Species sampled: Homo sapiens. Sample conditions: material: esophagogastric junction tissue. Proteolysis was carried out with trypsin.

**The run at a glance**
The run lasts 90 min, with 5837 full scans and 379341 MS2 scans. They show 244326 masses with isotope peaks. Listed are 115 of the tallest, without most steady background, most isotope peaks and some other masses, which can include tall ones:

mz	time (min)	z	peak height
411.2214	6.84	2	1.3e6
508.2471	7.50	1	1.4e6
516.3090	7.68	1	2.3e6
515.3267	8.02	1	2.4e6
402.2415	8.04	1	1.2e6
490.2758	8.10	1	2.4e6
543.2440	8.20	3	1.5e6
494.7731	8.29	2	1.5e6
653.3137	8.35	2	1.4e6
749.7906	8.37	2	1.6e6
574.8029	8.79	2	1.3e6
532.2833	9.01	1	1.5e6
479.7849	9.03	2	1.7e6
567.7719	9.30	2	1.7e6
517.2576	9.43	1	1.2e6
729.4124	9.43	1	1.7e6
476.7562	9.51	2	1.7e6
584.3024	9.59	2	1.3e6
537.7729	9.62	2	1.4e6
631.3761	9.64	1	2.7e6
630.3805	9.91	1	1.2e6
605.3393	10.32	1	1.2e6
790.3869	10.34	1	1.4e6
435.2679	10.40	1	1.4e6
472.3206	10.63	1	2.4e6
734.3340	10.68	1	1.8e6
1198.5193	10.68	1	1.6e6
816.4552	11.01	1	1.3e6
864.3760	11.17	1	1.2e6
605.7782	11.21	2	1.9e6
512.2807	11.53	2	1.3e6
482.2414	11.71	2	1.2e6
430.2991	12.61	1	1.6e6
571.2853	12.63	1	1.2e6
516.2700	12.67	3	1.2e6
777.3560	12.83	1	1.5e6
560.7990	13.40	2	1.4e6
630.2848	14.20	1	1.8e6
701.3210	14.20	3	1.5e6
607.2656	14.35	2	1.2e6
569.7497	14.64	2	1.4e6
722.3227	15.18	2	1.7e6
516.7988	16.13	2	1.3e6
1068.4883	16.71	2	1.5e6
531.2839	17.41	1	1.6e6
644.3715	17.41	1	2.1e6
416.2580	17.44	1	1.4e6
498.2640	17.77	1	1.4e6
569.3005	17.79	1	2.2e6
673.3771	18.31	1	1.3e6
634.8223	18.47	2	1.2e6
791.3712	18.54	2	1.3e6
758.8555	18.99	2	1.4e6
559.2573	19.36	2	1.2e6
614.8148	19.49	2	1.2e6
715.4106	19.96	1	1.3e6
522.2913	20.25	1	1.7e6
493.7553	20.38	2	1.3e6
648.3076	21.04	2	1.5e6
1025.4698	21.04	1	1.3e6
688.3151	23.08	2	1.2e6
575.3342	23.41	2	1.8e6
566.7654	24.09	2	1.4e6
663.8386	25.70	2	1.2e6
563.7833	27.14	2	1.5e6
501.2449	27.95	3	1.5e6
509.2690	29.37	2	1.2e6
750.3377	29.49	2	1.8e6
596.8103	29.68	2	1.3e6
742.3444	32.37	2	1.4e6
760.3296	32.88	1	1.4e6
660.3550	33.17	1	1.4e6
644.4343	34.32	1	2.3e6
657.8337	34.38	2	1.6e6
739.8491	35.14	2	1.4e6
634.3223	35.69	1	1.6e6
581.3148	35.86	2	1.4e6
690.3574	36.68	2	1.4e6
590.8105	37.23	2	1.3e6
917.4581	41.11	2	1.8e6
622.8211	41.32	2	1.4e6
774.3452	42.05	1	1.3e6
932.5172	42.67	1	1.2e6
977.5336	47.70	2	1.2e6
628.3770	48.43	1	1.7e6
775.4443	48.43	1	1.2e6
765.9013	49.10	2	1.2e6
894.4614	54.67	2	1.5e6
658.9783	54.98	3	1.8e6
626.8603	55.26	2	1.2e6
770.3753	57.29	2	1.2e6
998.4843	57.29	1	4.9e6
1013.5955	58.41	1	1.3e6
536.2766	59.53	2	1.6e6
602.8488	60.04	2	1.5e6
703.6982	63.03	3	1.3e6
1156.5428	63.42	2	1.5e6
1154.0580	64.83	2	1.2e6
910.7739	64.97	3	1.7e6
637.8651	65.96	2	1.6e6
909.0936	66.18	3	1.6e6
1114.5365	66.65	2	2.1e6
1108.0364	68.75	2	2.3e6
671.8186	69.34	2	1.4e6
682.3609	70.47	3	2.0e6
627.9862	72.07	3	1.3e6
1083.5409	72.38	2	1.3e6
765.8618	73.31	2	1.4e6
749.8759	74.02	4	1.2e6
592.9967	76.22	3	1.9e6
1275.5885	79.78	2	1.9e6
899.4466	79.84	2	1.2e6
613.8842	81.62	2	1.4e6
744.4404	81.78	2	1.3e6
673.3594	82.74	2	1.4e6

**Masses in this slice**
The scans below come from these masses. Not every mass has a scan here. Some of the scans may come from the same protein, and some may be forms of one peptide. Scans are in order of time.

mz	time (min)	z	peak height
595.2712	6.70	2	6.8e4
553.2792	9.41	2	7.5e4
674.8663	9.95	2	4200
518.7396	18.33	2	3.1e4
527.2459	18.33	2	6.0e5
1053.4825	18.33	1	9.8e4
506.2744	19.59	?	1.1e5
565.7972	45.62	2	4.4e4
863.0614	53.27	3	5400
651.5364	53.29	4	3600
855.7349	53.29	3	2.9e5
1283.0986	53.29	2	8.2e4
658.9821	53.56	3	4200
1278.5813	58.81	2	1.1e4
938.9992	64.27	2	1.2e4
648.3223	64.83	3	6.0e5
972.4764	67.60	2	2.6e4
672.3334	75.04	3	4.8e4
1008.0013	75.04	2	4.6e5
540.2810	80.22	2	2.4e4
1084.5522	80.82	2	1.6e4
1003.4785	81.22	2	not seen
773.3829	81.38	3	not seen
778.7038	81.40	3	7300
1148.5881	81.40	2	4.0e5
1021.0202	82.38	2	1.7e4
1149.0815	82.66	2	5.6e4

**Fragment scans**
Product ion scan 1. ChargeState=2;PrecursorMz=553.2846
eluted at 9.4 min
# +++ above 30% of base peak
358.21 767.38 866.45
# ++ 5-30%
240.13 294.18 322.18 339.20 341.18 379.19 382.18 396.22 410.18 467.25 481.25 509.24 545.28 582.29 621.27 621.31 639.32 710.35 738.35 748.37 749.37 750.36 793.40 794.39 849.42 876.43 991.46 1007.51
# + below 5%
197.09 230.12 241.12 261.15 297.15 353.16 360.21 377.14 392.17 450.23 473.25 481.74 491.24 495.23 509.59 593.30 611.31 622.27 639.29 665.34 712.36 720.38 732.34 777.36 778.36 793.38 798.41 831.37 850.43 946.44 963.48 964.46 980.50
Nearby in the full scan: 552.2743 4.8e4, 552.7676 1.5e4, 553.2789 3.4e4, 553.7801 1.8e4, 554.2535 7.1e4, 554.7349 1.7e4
Proposed sequence: [Delta:H(2)C(2)]-VNVGAGSHPNK (85%)
Protein: Filamin-A (FLNA, P21333)
Fragment assignments: 261.15 (y2 +NK), 358.21 (y3 +P), 582.29 (y5 +SH), 639.32 (y6 +G), 710.35 (y7 +A), 767.38 (y8 +G), 866.45 (y9 +V), 980.50 (y10 +N), 240.13 (b2 +[Delta:H(2)C(2)]-VN), 339.20 (b3 +V), 396.22 (b4 +G), 467.25 (b5 +A), 611.31 (b7 +GS), 748.37 (b8 +H), 341.18 (y3-17), 621.31 (y6-18), 749.37 (y8-18), 750.36 (y8-17), 849.42 (y9-17), 963.48 (y10-17), 481.74 (y10-18(2+)), 322.18 (b3-17), 379.19 (b4-17), 450.23 (b5-17), 593.30 (b7-18), 353.16 (internal AGSH)

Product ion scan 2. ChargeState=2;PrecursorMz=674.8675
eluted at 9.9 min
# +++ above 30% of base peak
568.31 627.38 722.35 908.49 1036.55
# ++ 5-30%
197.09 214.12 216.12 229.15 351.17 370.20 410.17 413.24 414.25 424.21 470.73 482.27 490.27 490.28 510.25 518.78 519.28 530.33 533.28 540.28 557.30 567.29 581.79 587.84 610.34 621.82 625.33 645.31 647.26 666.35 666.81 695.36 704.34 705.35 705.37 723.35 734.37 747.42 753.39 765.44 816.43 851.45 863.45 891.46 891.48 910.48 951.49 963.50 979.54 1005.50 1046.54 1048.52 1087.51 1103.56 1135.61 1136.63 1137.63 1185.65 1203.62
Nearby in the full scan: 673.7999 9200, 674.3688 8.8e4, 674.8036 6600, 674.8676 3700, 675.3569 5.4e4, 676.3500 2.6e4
Proposed sequence: VNVGAGSHPNK[Acetyl]VK (90%)
Protein: Filamin-A (FLNA, P21333)
Fragment assignments: 530.33 (y4), 627.38 (y5 +P), 851.45 (y7 +SH), 908.49 (y8 +G), 979.54 (y9 +A), 490.27 (y9(2+)), 1036.55 (y10 +G), 518.78 (y10(2+)), 1135.61 (y11 +V), 568.31 (y11(2+)), 625.33 (y12(2+) +N), 214.12 (b2 +VN), 370.20 (b4 +VG), 722.35 (b8), 1103.56 (b11 +PNK[Acetyl]), 229.15 (y2-17), 610.34 (y5-17), 747.42 (y6-17), 891.46 (y8-17), 510.25 (y10-17(2+)), 197.09 (b2-17), 424.21 (b5-17), 567.29 (b7-18), 704.34 (b8-18), 666.35 (precursor-17(2+))

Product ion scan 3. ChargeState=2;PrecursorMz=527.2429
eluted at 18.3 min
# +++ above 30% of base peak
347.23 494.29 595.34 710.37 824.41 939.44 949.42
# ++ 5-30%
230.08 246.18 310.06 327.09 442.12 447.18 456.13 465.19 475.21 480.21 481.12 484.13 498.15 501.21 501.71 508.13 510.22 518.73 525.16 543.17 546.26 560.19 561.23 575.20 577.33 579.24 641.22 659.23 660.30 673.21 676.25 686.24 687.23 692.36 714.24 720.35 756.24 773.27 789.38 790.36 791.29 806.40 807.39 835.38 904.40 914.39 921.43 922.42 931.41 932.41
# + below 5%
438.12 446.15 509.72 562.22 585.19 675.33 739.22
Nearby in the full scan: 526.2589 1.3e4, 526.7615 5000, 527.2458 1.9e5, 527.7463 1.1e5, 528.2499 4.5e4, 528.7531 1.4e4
Proposed sequence: NDNDTFTVK (99%)
Protein: Filamin-A (FLNA, P21333) (or a close relative)
Fragment assignments: 246.18 (y2 +VK), 347.23 (y3 +T), 494.29 (y4 +F), 595.34 (y5 +T), 710.37 (y6 +D), 824.41 (y7 +N), 939.44 (y8 +D), 230.08 (b2 +ND), 560.19 (b5 +NDT), 577.33 (y5-18), 692.36 (y6-18), 806.40 (y7-18), 807.39 (y7-17), 921.43 (y8-18), 922.42 (y8-17), 327.09 (b3-17), 442.12 (b4-17), 543.17 (b5-17), 791.29 (b7-17), 518.73 (precursor-17(2+)), 446.15 (internal DNDT), 465.19 (internal DTFT)

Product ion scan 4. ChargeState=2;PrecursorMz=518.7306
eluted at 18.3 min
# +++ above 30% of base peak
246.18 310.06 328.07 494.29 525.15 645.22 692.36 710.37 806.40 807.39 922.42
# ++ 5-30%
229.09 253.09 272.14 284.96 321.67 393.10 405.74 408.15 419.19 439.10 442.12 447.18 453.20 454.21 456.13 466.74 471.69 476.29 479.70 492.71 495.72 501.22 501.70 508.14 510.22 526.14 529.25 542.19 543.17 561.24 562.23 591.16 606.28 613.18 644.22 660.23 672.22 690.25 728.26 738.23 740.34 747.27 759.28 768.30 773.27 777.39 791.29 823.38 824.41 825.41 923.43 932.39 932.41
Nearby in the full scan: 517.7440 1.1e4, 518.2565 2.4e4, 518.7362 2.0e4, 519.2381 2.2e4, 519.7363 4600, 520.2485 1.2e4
Proposed sequence: N[Ammonia-loss]DNDTFTVK (50%); else NDN[Ammonia-loss]DTFTVK (25%)
The site of the modification is ambiguous.
Protein: Filamin-A (FLNA, P21333) (or a close relative), if the peptide is right
Fragment assignments under the best match: 246.18 (y2 +VK), 494.29 (y4 +FT), 710.37 (y6 +DT), 824.41 (y7 +N), 442.12 (b4), 543.17 (b5 +T), 690.25 (b6 +F), 791.29 (b7 +T), 476.29 (y4-18), 692.36 (y6-18), 806.40 (y7-18), 807.39 (y7-17), 922.42 (y8-17), 310.06 (b3-17), 525.15 (b5-18), 526.14 (b5-17), 672.22 (b6-18), 773.27 (b7-18), 510.22 (precursor-17(2+))

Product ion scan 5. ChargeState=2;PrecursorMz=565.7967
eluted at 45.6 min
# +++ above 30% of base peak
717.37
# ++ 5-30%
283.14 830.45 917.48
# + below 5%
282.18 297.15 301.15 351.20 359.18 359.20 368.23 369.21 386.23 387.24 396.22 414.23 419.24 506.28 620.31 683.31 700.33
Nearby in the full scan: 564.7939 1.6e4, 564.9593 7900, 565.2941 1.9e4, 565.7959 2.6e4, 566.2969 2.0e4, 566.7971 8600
Proposed sequence: GGVSIPNSPFR (99%)
Protein: Filamin-A (FLNA, P21333)
Fragment assignments: 419.24 (y3 +PFR), 506.28 (y4 +S), 620.31 (y5 +N), 717.37 (y6 +P), 359.18 (y6(2+)), 830.45 (y7 +I), 917.48 (y8 +S), 301.15 (b4), 414.23 (b5 +I), 700.33 (y6-17), 283.14 (b4-18), 396.22 (b5-18)

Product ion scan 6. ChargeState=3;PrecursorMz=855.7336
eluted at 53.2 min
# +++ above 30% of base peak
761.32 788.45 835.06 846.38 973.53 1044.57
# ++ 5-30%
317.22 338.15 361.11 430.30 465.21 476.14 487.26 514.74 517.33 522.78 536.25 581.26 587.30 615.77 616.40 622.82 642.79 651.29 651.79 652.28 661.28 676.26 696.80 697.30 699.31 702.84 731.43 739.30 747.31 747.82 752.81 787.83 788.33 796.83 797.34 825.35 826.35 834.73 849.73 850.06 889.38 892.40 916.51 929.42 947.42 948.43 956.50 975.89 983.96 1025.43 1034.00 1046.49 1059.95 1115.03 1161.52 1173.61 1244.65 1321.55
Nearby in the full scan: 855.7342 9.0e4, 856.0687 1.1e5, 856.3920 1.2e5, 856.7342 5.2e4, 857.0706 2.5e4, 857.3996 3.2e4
Proposed sequence: AHEPTYFTVDC[Carbamidomethyl]AEAGQGDVSIGIK (99%)
Protein: Filamin-A (FLNA, P21333)
Fragment assignments: 317.22 (y3 +GIK), 430.30 (y4 +I), 517.33 (y5 +S), 616.40 (y6 +V), 731.43 (y7 +D), 788.45 (y8 +G), 916.51 (y9 +Q), 973.53 (y10 +G), 487.26 (y10(2+)), 1044.57 (y11 +A), 522.78 (y11(2+)), 1173.61 (y12 +E), 587.30 (y12(2+)), 1244.65 (y13 +A), 622.82 (y13(2+)), 702.84 (y14(2+) +C[Carbamidomethyl]), 338.15 (b3 +AHE), 536.25 (b5 +PT), 699.31 (b6 +Y), 846.38 (b7 +F), 947.42 (b8 +T), 1046.49 (b9 +V), 1161.52 (b10 +D), 581.26 (b10(2+)), 1321.55 (b11 +C[Carbamidomethyl]), 661.28 (b11(2+)), 696.80 (b12(2+) +A), 761.32 (b13(2+) +E), 796.83 (b14(2+) +A), 825.35 (b15(2+) +G), 889.38 (b16(2+) +Q), 956.50 (y10-17), 929.42 (b8-18), 465.21 (b8-18(2+)), 514.74 (b9-18(2+)), 652.28 (b11-18(2+)), 787.83 (b14-18(2+)), 1059.95 (b20-17(2+)), 849.73 (precursor-18(3+)), 850.06 (precursor-17(3+)), 361.11 (internal C[Carbamidomethyl]AE), 476.14 (internal DC[Carbamidomethyl]AE), 697.30 (b12(2+)+i), 797.34 (b14(2+)+i)

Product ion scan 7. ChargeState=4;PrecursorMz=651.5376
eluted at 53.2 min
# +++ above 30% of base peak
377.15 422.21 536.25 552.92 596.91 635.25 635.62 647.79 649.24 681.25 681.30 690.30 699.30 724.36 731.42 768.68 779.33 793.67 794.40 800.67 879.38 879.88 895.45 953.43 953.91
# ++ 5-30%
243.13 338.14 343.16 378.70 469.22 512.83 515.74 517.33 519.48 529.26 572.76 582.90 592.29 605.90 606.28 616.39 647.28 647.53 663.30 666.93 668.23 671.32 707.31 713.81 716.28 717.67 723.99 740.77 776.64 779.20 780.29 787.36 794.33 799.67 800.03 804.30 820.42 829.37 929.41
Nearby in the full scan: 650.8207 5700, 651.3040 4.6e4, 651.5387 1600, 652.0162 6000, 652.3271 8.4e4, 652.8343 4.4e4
Proposed sequence: AHEPTYFTVDC[Carbamidomethyl]AEAGQGDVSIGIK + a potassium ion in place of a proton (+37.956 Da) (site open) (40%)
Protein: Filamin-A (FLNA, P21333), if the peptide is right
Fragment assignments: 517.33 (y5), 616.39 (y6 +V), 731.42 (y7 +D), 606.28 (y12(2+)), 779.33 (y15(2+) +DC[Carbamidomethyl]A), 879.38 (y17(2+) +TV), 338.14 (b3 +AHE), 536.25 (b5 +PT), 699.30 (b6 +Y), 780.29 (b13(2+)), 681.30 (b6-18), 929.41 (b8-18), 647.28 (precursor-17(4+)), 647.53 (precursor-17(4+)+i), 879.88 (y17(2+)+i)

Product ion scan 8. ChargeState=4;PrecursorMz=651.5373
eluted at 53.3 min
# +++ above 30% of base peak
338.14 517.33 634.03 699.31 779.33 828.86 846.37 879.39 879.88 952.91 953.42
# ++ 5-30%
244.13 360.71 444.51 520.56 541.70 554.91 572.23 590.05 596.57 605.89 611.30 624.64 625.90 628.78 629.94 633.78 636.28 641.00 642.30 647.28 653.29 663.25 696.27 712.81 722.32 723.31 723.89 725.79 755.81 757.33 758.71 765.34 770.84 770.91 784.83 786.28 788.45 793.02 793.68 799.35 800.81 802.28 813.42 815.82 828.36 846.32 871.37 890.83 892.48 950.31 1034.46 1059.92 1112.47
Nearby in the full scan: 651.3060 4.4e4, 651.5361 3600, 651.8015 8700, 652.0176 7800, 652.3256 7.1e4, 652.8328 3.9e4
Proposed sequence: AHEPTYFTVDC[Carbamidomethyl]AEAGQGDVSIGIK + a calcium ion in place of two protons (+37.947 Da) (site open) (40%)
Protein: Filamin-A (FLNA, P21333), if the peptide is right
Fragment assignments: 517.33 (y5), 788.45 (y8 +GDV), 779.33 (y15(2+)), 828.86 (y16(2+) +V), 879.39 (y17(2+) +T), 952.91 (y18(2+) +F), 1034.46 (y19(2+) +Y), 338.14 (b3 +AHE), 699.31 (b6 +PTY), 846.37 (b7 +F), 815.82 (b14(2+)), 828.36 (b7-18), 647.28 (precursor-17(4+))

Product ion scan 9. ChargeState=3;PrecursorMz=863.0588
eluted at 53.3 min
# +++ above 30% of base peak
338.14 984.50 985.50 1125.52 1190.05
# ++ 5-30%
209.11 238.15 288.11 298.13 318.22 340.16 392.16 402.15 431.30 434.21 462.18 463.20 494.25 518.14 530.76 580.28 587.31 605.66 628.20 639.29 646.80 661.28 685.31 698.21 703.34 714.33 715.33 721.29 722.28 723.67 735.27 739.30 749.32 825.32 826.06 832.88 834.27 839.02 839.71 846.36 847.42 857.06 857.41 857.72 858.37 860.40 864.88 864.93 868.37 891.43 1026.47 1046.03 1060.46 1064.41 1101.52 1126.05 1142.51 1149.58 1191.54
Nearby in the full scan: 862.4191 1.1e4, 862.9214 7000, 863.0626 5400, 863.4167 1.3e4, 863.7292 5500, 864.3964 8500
Proposed sequence: no peptide assigned

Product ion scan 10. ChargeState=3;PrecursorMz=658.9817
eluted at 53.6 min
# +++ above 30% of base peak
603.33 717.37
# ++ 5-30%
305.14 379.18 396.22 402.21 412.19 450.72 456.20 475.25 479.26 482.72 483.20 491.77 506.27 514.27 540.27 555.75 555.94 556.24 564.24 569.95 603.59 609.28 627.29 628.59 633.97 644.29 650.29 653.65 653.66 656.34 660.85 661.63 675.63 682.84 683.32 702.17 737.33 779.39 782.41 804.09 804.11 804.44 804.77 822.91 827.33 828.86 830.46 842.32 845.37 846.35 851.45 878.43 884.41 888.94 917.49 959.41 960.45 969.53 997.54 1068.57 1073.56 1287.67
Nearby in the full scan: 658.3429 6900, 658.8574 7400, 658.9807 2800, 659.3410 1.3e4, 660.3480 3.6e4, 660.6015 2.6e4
Against scan 5, the neutral mass is about 844.34 Da heavier. Recurring here: scan 5's y4, y6, y7 and y8.
Proposed sequence: HTAMVSW[Dioxidation]GGVSIPNSPFR (90%)
Protein: Filamin-A (FLNA, P21333)
Fragment assignments: 506.27 (y4), 717.37 (y6 +PN), 830.46 (y7 +I), 917.49 (y8 +S), 1073.56 (y10 +GV), 555.94 (y15(3+)), 540.27 (b5), 627.29 (b6 +S), 845.37 (b7 +W[Dioxidation]), 959.41 (b9 +GG), 402.21 (y3-17), 609.28 (b6-18), 305.14 (b6-18(2+)), 564.24 (b11-18(2+))

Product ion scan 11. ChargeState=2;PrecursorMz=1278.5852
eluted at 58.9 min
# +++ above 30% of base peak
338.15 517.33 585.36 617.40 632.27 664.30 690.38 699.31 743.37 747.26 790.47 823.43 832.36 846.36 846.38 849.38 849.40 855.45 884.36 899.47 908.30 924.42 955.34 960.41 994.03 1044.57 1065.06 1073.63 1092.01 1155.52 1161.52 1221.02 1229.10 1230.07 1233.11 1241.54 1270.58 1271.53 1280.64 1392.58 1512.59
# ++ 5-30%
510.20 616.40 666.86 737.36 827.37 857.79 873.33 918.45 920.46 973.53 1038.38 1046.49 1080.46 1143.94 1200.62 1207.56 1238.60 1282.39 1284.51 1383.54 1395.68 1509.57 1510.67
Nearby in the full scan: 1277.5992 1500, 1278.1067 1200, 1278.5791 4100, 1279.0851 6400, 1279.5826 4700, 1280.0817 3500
Proposed sequence: AHEPTYFTVDC[Trioxidation]AEAGQGDVSIGIK (40%)
Protein: Filamin-A (FLNA, P21333), if the peptide is right
Fragment assignments: 517.33 (y5), 616.40 (y6 +V), 973.53 (y10), 1044.57 (y11 +A), 1510.67 (y15), 338.15 (b3 +AHE), 699.31 (b6 +PTY), 846.38 (b7 +F), 1046.49 (b9 +TV), 1161.52 (b10 +D), 1383.54 (b12 +C[Trioxidation]A), 1512.59 (b13 +E)

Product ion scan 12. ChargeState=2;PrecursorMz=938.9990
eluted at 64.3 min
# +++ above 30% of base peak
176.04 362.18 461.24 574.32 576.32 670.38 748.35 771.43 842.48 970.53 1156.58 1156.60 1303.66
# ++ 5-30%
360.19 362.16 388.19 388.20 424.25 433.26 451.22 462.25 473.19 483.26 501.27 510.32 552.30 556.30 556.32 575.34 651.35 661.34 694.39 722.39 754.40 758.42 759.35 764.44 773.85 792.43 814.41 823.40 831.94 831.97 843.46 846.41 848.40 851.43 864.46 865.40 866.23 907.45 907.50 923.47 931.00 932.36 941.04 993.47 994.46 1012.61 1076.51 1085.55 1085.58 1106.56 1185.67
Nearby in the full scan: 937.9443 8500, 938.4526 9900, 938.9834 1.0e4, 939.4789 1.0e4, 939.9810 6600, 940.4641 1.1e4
Proposed sequence: TIM[Oxidation]VLFADQATPTSPIR (99%)
Protein: Filamin-A (FLNA, P21333)
Fragment assignments: 670.38 (y6), 771.43 (y7 +T), 842.48 (y8 +A), 970.53 (y9 +Q), 1085.55 (y10 +D), 1156.60 (y11 +A), 1303.66 (y12 +F), 758.42 (y14(2+) +VL), 831.94 (y15(2+) +M[Oxidation]), 362.18 (b3 +TIM[Oxidation]), 461.24 (b4 +V), 574.32 (b5 +L), 792.43 (b7 +FA), 907.45 (b8 +D), 1106.56 (b10 +QA), 556.30 (y5-17), 754.40 (y7-17), 823.40 (y15-17(2+)), 556.32 (b5-18), 843.46 (b8-64), 764.44 (a7)

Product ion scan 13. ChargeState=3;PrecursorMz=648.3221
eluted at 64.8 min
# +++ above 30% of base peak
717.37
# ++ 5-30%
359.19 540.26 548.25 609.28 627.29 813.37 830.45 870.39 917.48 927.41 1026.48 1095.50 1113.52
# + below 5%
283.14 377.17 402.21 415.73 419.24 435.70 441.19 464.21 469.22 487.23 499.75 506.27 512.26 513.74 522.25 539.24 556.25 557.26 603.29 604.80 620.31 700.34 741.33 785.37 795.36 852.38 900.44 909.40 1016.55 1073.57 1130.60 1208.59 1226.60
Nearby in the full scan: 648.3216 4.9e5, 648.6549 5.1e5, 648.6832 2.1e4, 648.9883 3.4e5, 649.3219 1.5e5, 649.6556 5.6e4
Against scan 10, this peptide measures about 31.98 Da lighter. The peaks in common include that scan's b5, b6, y4, y6, y7, y8 and y10. Shifted by that mass: scan 10's b9 to 927.41.
Proposed sequence: HTAMVSWGGVSIPNSPFR (99%)
Protein: Filamin-A (FLNA, P21333)
Fragment assignments: 419.24 (y3 +PFR), 506.27 (y4 +S), 620.31 (y5 +N), 717.37 (y6 +P), 359.19 (y6(2+)), 830.45 (y7 +I), 415.73 (y7(2+)), 917.48 (y8 +S), 1016.55 (y9 +V), 1073.57 (y10 +G), 1130.60 (y11 +G), 441.19 (b4), 540.26 (b5 +V), 627.29 (b6 +S), 813.37 (b7 +W), 870.39 (b8 +G), 435.70 (b8(2+)), 927.41 (b9 +G), 464.21 (b9(2+)), 1026.48 (b10 +V), 513.74 (b10(2+)), 1113.52 (b11 +S), 557.26 (b11(2+)), 1226.60 (b12 +I), 402.21 (y3-17), 603.29 (y5-17), 700.34 (y6-17), 522.25 (b5-18), 609.28 (b6-18), 795.36 (b7-18), 852.38 (b8-18), 909.40 (b9-18), 1095.50 (b11-18), 548.25 (b11-18(2+)), 1208.59 (b12-18), 604.80 (b12-18(2+)), 512.26 (a5), 785.37 (a7)

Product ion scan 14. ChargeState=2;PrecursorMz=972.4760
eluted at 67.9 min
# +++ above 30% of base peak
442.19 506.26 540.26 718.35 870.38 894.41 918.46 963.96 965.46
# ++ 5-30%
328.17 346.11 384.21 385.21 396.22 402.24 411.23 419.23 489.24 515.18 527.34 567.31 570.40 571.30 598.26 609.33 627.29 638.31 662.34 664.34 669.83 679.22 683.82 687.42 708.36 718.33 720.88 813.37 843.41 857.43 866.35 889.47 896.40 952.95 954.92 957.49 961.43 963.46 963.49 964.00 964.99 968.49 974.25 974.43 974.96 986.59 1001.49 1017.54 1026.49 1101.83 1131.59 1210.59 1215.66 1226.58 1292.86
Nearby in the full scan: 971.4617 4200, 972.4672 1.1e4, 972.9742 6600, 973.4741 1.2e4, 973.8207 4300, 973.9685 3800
Against scan 13, the neutral mass is about 0.99 Da heavier. The peaks in common include that scan's b5, b6, b7, b8, b10, b12, y3 and y4. Moved by the same mass: scan 13's y6 to 718.35, y8 to 918.46, y9 to 1017.54, y11 to 1131.59.
Proposed sequence: HTAMVSWGGVSIPN[Deamidated]SPFR (98%)
Protein: Filamin-A (FLNA, P21333)
Fragment assignments: 419.23 (y3 +PFR), 506.26 (y4 +S), 718.35 (y6 +PN[Deamidated]), 918.46 (y8 +SI), 1017.54 (y9 +V), 1131.59 (y11 +GG), 540.26 (b5), 627.29 (b6 +S), 813.37 (b7 +W), 870.38 (b8 +G), 1026.49 (b10 +GV), 1226.58 (b12 +SI), 489.24 (y4-17), 963.46 (precursor-18(2+)), 963.96 (precursor-17(2+))

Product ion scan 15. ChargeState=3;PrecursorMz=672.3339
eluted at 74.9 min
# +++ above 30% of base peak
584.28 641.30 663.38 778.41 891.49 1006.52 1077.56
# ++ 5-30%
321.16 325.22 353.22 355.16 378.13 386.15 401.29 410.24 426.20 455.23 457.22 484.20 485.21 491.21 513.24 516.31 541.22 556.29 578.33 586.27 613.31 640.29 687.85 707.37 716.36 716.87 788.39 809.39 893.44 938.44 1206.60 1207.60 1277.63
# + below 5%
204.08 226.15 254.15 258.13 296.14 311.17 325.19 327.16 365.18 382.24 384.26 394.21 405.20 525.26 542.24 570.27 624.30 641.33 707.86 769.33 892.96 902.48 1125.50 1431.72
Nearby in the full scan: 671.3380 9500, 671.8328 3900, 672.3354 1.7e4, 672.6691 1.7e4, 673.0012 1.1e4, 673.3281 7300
Proposed sequence: C[Carbamidomethyl]APGVVGPAEADIDFDIIR (99%)
Protein: Filamin-A (FLNA, P21333)
Fragment assignments: 401.29 (y3 +IIR), 516.31 (y4 +D), 663.38 (y5 +F), 778.41 (y6 +D), 891.49 (y7 +I), 1006.52 (y8 +D), 1077.56 (y9 +A), 1206.60 (y10 +E), 1277.63 (y11 +A), 687.85 (y12(2+) +P), 1431.72 (y13 +G), 716.36 (y13(2+)), 386.15 (b4), 485.21 (b5 +V), 584.28 (b6 +V), 641.30 (b7 +G), 809.39 (b9 +PA), 938.44 (b10 +E), 384.26 (y3-17), 204.08 (a2), 457.22 (a5), 556.29 (a6), 613.31 (a7), 254.15 (internal PGV), 325.19 (internal APGV), 353.22 (internal PGVV), 355.16 (internal GPAE), 378.13 (internal DFD), 410.24 (internal PGVVG), 484.20 (internal PAEAD), 491.21 (internal DIDF)

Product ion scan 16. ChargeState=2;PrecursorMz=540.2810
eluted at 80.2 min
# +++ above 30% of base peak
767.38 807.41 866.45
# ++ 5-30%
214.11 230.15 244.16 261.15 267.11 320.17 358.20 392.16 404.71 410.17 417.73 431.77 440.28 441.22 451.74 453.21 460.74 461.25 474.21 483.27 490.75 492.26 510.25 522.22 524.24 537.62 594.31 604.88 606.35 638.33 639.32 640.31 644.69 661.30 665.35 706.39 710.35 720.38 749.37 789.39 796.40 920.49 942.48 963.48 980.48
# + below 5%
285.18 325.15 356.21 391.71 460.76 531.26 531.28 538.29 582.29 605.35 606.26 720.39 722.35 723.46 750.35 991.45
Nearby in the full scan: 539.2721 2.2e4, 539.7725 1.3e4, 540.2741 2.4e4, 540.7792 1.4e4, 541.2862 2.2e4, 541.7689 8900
Compared with scan 1, this peptide measures about 26.01 Da lighter. The peaks in common include scan 1's y2, y3, y5, y6, y7, y8, y9 and y10. Shifted by that mass: scan 1's b8 to 722.35.
Proposed sequence: VNVGAGSHPNK (99%)
Protein: Filamin-A (FLNA, P21333)
Fragment assignments: 261.15 (y2 +NK), 358.20 (y3 +P), 582.29 (y5 +SH), 639.32 (y6 +G), 320.17 (y6(2+)), 710.35 (y7 +A), 767.38 (y8 +G), 866.45 (y9 +V), 980.48 (y10 +N), 490.75 (y10(2+)), 214.11 (b2 +VN), 722.35 (b8), 749.37 (y8-18), 750.35 (y8-17), 963.48 (y10-17), 531.28 (precursor-18(2+))

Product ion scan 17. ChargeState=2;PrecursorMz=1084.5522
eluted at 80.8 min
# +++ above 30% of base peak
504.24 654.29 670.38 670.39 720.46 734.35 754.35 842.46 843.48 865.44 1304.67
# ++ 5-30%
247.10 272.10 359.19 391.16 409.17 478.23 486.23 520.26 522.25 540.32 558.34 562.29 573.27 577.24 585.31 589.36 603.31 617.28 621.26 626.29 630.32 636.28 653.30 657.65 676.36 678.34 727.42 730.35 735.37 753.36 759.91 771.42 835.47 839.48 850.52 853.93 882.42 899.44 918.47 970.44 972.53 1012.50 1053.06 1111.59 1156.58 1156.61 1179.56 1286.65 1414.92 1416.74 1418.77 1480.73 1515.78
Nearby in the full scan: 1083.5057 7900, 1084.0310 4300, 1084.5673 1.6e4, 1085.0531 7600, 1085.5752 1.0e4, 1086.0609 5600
Compared with scan 12, this peptide measures about 291.11 Da heavier. Recurring here: scan 12's y6, y7, y8 and y11. Moved by the same mass: that scan's b3 to 653.30 (b6 here), b5 to 865.44 (b8 here).
Proposed sequence: GSYTIMVLFADQATPTSPIR (85%)
Protein: Filamin-A (FLNA, P21333)
Fragment assignments: 670.39 (y6), 771.42 (y7 +T), 842.46 (y8 +A), 1156.61 (y11 +ADQ), 1416.74 (y13 +LF), 1515.78 (y14 +V), 409.17 (b4), 522.25 (b5 +I), 653.30 (b6 +M), 865.44 (b8 +VL), 1012.50 (b9 +F), 1286.65 (y12-17), 391.16 (b4-18), 504.24 (b5-18), 734.35 (b7-18), 1480.73 (b14-18)

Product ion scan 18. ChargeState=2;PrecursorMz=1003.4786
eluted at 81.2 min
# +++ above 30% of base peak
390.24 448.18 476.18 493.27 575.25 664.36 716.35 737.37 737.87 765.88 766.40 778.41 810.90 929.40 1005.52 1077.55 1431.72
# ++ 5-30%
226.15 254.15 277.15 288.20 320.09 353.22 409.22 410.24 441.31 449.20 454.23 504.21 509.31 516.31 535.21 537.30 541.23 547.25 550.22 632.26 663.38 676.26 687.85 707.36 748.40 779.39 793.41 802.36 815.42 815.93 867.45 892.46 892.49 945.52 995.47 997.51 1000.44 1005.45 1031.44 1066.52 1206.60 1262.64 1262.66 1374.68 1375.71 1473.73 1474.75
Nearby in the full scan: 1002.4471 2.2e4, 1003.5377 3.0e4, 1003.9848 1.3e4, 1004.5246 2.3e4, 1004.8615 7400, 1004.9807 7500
Compared with scan 15, this peptide measures about 9.04 Da lighter. Shared peaks include that scan's y4, y5, y6, y9, y10, y12(2+), y13 and y13(2+). Moved by the same mass: scan 15's b5 to 476.18, b6 to 575.25, b7 to 632.26, b10 to 929.40.
Proposed sequence: C[Trioxidation]APGVVGPAEADIDFDIIR (85%)
Protein: Filamin-A (FLNA, P21333)
Fragment assignments: 288.20 (y2 +IR), 516.31 (y4 +DI), 663.38 (y5 +F), 778.41 (y6 +D), 1077.55 (y9 +ADI), 1206.60 (y10 +E), 1374.68 (y12 +PA), 687.85 (y12(2+)), 1431.72 (y13 +G), 716.35 (y13(2+)), 765.88 (y14(2+) +V), 815.42 (y15(2+) +V), 892.46 (y17(2+) +PG), 320.09 (b3 +C[Trioxidation]AP), 476.18 (b5 +GV), 575.25 (b6 +V), 632.26 (b7 +G), 929.40 (b10 +PAE), 1000.44 (b11 +A), 707.36 (y13-18(2+)), 448.18 (a5), 547.25 (a6), 254.15 (internal PGV), 353.22 (internal PGVV), 410.24 (internal PGVVG)

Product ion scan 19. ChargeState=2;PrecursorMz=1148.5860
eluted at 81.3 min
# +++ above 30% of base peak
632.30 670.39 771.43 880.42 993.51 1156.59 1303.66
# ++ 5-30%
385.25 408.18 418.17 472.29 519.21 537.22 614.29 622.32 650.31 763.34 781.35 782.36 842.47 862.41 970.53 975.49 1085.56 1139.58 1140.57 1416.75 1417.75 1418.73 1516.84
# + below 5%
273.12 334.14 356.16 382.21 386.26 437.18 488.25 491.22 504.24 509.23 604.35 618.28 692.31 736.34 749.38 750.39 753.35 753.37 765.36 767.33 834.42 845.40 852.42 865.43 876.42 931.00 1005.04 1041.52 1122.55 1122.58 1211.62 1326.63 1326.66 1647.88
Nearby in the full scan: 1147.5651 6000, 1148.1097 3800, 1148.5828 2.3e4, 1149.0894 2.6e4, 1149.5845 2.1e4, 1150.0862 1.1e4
Against scan 17, the neutral mass is about 128.07 Da heavier. Shared peaks include that scan's y6, y7, y8, y11 and y13. Shifted by that mass: scan 17's b4 to 537.22 (b6 here), b5 to 650.31 (b7 here), b6 to 781.35 (b8 here), b8 to 993.51 (b10 here), b9 to 1140.57 (b11 here).
Proposed sequence: GAGSYTIMVLFADQATPTSPIR (99%)
Protein: Filamin-A (FLNA, P21333)
Fragment assignments: 385.25 (y3 +PIR), 472.29 (y4 +S), 670.39 (y6 +PT), 771.43 (y7 +T), 842.47 (y8 +A), 970.53 (y9 +Q), 1085.56 (y10 +D), 1156.59 (y11 +A), 1303.66 (y12 +F), 1416.75 (y13 +L), 931.00 (y17(2+)), 273.12 (b4), 537.22 (b6 +YT), 650.31 (b7 +I), 781.35 (b8 +M), 880.42 (b9 +V), 993.51 (b10 +L), 1140.57 (b11 +F), 1211.62 (b12 +A), 1326.63 (b13 +D), 418.17 (b5-18), 519.21 (b6-18), 632.30 (b7-18), 763.34 (b8-18), 862.41 (b9-18), 975.49 (b10-18), 1122.58 (b11-18), 509.23 (a6), 622.32 (a7), 753.35 (a8), 1139.58 (precursor-18(2+)), 1417.75 (y13+i)

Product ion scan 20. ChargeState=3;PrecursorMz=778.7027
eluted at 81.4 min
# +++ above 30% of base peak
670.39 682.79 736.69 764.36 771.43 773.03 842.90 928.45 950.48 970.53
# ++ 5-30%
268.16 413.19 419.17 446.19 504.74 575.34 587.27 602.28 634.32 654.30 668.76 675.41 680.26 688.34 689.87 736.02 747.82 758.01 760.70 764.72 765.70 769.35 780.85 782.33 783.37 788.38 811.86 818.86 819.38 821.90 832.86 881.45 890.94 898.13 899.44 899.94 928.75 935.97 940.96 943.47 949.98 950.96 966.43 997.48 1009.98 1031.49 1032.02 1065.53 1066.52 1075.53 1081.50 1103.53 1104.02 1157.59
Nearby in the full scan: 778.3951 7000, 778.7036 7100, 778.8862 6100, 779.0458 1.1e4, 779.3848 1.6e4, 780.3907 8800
Proposed sequence: GAGSYTIMVLFADQATPTSPIR with a calcium ion in place of two protons (+37.947 Da) (unlocalised) (40%)
Protein: Filamin-A (FLNA, P21333), if the peptide is right
Fragment assignments: 670.39 (y6), 771.43 (y7 +T), 970.53 (y9 +QA), 842.90 (y15(2+)), 899.44 (y16(2+) +I), 949.98 (y17(2+) +T), 1031.49 (y18(2+) +Y), 1103.53 (y20(2+) +GS), 736.02 (y20(3+)), 890.94 (y16-17(2+)), 940.96 (y17-18(2+)), 1066.52 (y19-17(2+)), 773.03 (precursor-17(3+)), 899.94 (y16(2+)+i), 950.48 (y17(2+)+i)

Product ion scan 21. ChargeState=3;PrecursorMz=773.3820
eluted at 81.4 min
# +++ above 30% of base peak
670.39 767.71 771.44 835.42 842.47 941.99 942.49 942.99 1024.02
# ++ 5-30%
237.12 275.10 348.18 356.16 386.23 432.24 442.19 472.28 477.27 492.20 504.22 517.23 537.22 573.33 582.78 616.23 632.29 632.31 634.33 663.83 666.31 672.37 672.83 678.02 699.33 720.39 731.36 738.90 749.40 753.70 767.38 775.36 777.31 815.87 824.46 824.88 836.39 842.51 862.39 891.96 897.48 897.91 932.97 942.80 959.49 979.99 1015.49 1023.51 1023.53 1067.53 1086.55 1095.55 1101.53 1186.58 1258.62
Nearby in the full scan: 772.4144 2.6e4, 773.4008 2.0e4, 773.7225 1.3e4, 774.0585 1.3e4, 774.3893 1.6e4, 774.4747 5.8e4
Proposed sequence: GAGSYTIMVLFADQATPTSPIR and a sodium ion in place of a proton (+21.982 Da), position not fixed by the fragments (40%)
Protein: Filamin-A (FLNA, P21333), if the peptide is right
Fragment assignments: 472.28 (y4), 573.33 (y5 +T), 670.39 (y6 +P), 771.44 (y7 +T), 386.23 (y7(2+)), 842.47 (y8 +A), 941.99 (y17(2+)), 1023.53 (y18(2+) +Y), 1095.55 (y20(2+) +GS), 537.22 (b6), 824.46 (y8-18), 932.97 (y17-18(2+)), 1086.55 (y20-18(2+)), 632.31 (b7-18), 767.38 (precursor-18(3+)), 767.71 (precursor-17(3+))

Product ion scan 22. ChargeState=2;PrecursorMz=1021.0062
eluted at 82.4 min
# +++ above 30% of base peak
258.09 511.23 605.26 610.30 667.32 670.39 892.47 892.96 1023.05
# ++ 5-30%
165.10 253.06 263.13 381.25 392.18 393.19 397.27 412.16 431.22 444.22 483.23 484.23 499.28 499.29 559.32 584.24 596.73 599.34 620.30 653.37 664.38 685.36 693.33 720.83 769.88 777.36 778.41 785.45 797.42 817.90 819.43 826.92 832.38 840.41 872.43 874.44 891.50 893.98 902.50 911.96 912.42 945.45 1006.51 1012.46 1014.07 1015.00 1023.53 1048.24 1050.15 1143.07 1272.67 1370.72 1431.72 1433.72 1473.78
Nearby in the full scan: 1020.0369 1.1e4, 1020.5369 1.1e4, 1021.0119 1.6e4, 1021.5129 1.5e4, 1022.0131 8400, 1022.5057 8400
Proposed sequence: [Delta:H(2)C(2)]-C[Carbamidomethyl]APGVVGPAEADIDFDIIR (40%)
Protein: Filamin-A (FLNA, P21333), if the peptide is right
Fragment assignments: 778.41 (y6), 891.50 (y7 +I), 1006.51 (y8 +D), 1431.72 (y13), 892.47 (y17(2+)), 258.09 (b2 +[Delta:H(2)C(2)]-C[Carbamidomethyl]A), 412.16 (b4 +PG), 511.23 (b5 +V), 610.30 (b6 +V), 667.32 (b7 +G), 892.96 (y17(2+)+i)

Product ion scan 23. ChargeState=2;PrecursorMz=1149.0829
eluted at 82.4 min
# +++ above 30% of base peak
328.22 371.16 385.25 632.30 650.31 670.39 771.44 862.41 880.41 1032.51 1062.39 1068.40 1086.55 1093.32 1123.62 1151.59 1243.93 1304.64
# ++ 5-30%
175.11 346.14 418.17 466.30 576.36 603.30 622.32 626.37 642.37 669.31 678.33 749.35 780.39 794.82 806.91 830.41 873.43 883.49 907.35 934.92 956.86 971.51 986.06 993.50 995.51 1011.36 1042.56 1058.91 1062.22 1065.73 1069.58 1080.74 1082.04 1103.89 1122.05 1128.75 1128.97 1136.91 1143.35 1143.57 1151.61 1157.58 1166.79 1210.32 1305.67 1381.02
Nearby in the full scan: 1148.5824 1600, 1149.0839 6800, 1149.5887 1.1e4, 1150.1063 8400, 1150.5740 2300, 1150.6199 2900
Against scan 19, this peptide measures about 0.99 Da heavier. Recurring here: that scan's b7, b9, b10, y3, y6 and y7. Shifted by that mass: that scan's y9 to 971.51, y10 to 1086.55, y11 to 1157.58, y12 to 1304.64.
Proposed sequence: GAGSYTIMVLFADQ[Deamidated]ATPTSPIR (85%)
Protein: Filamin-A (FLNA, P21333)
Fragment assignments: 385.25 (y3 +PIR), 670.39 (y6 +PTS), 771.44 (y7 +T), 971.51 (y9 +Q[Deamidated]A), 1086.55 (y10 +D), 1157.58 (y11 +A), 1304.64 (y12 +F), 650.31 (b7), 880.41 (b9 +MV), 993.50 (b10 +L), 418.17 (b5-18), 632.30 (b7-18), 862.41 (b9-18), 622.32 (a7)

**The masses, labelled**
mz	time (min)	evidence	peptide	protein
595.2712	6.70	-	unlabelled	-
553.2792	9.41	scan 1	[Delta:H(2)C(2)]-VNVGAGSHPNK	FLNA
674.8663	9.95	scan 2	VNVGAGSHPNK[Acetyl]VK	FLNA
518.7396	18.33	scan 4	N[Ammonia-loss]DNDTFTVK (only a guess)	FLNA (or a close relative), if the peptide is right
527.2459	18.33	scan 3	NDNDTFTVK	FLNA (or a close relative)
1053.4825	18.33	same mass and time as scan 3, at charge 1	NDNDTFTVK	FLNA (or a close relative)
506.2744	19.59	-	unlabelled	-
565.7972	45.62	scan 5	GGVSIPNSPFR	FLNA
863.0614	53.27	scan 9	unlabelled	-
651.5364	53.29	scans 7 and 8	AHEPTYFTVDC[Carbamidomethyl]AEAGQGDVSIGIK with a calcium ion in place of two protons (+37.947 Da); the site is not settled (only a guess)	FLNA, if the peptide is right
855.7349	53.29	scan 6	AHEPTYFTVDC[Carbamidomethyl]AEAGQGDVSIGIK	FLNA
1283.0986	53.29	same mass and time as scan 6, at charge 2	AHEPTYFTVDC[Carbamidomethyl]AEAGQGDVSIGIK	FLNA
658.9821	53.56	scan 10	HTAMVSW[Dioxidation]GGVSIPNSPFR	FLNA
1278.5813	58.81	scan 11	AHEPTYFTVDC[Trioxidation]AEAGQGDVSIGIK (only a guess)	FLNA, if the peptide is right
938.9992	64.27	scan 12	TIM[Oxidation]VLFADQATPTSPIR	FLNA
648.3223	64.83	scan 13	HTAMVSWGGVSIPNSPFR	FLNA
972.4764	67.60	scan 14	HTAMVSWGGVSIPN[Deamidated]SPFR	FLNA
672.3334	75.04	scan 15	C[Carbamidomethyl]APGVVGPAEADIDFDIIR	FLNA
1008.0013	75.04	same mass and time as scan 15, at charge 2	C[Carbamidomethyl]APGVVGPAEADIDFDIIR	FLNA
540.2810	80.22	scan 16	VNVGAGSHPNK	FLNA
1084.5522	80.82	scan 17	GSYTIMVLFADQATPTSPIR	FLNA
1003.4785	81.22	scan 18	C[Trioxidation]APGVVGPAEADIDFDIIR	FLNA
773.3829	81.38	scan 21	GAGSYTIMVLFADQATPTSPIR with a sodium ion in place of a proton (+21.982 Da) (unlocalised) (only a guess)	FLNA, if the peptide is right
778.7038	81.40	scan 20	GAGSYTIMVLFADQATPTSPIR, carrying a calcium ion in place of two protons (+37.947 Da) at an undetermined site (only a guess)	FLNA, if the peptide is right
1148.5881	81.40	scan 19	GAGSYTIMVLFADQATPTSPIR	FLNA
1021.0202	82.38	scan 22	[Delta:H(2)C(2)]-C[Carbamidomethyl]APGVVGPAEADIDFDIIR (only a guess)	FLNA, if the peptide is right
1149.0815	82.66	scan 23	GAGSYTIMVLFADQ[Deamidated]ATPTSPIR	FLNA

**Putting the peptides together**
- Scans 1, 2, 3, 5, 6, 10, 12, 13, 14, 15, 16, 17, 18, 19 and 23: 10 peptides of Filamin-A (FLNA, P21333). These scans cover residues 743-773, 786-837 and 842-863 of its 2647 residues. 1 of the peptides could also come from a close relative. Scans 4, 7, 8, 11, 20, 21 and 22 may belong here too.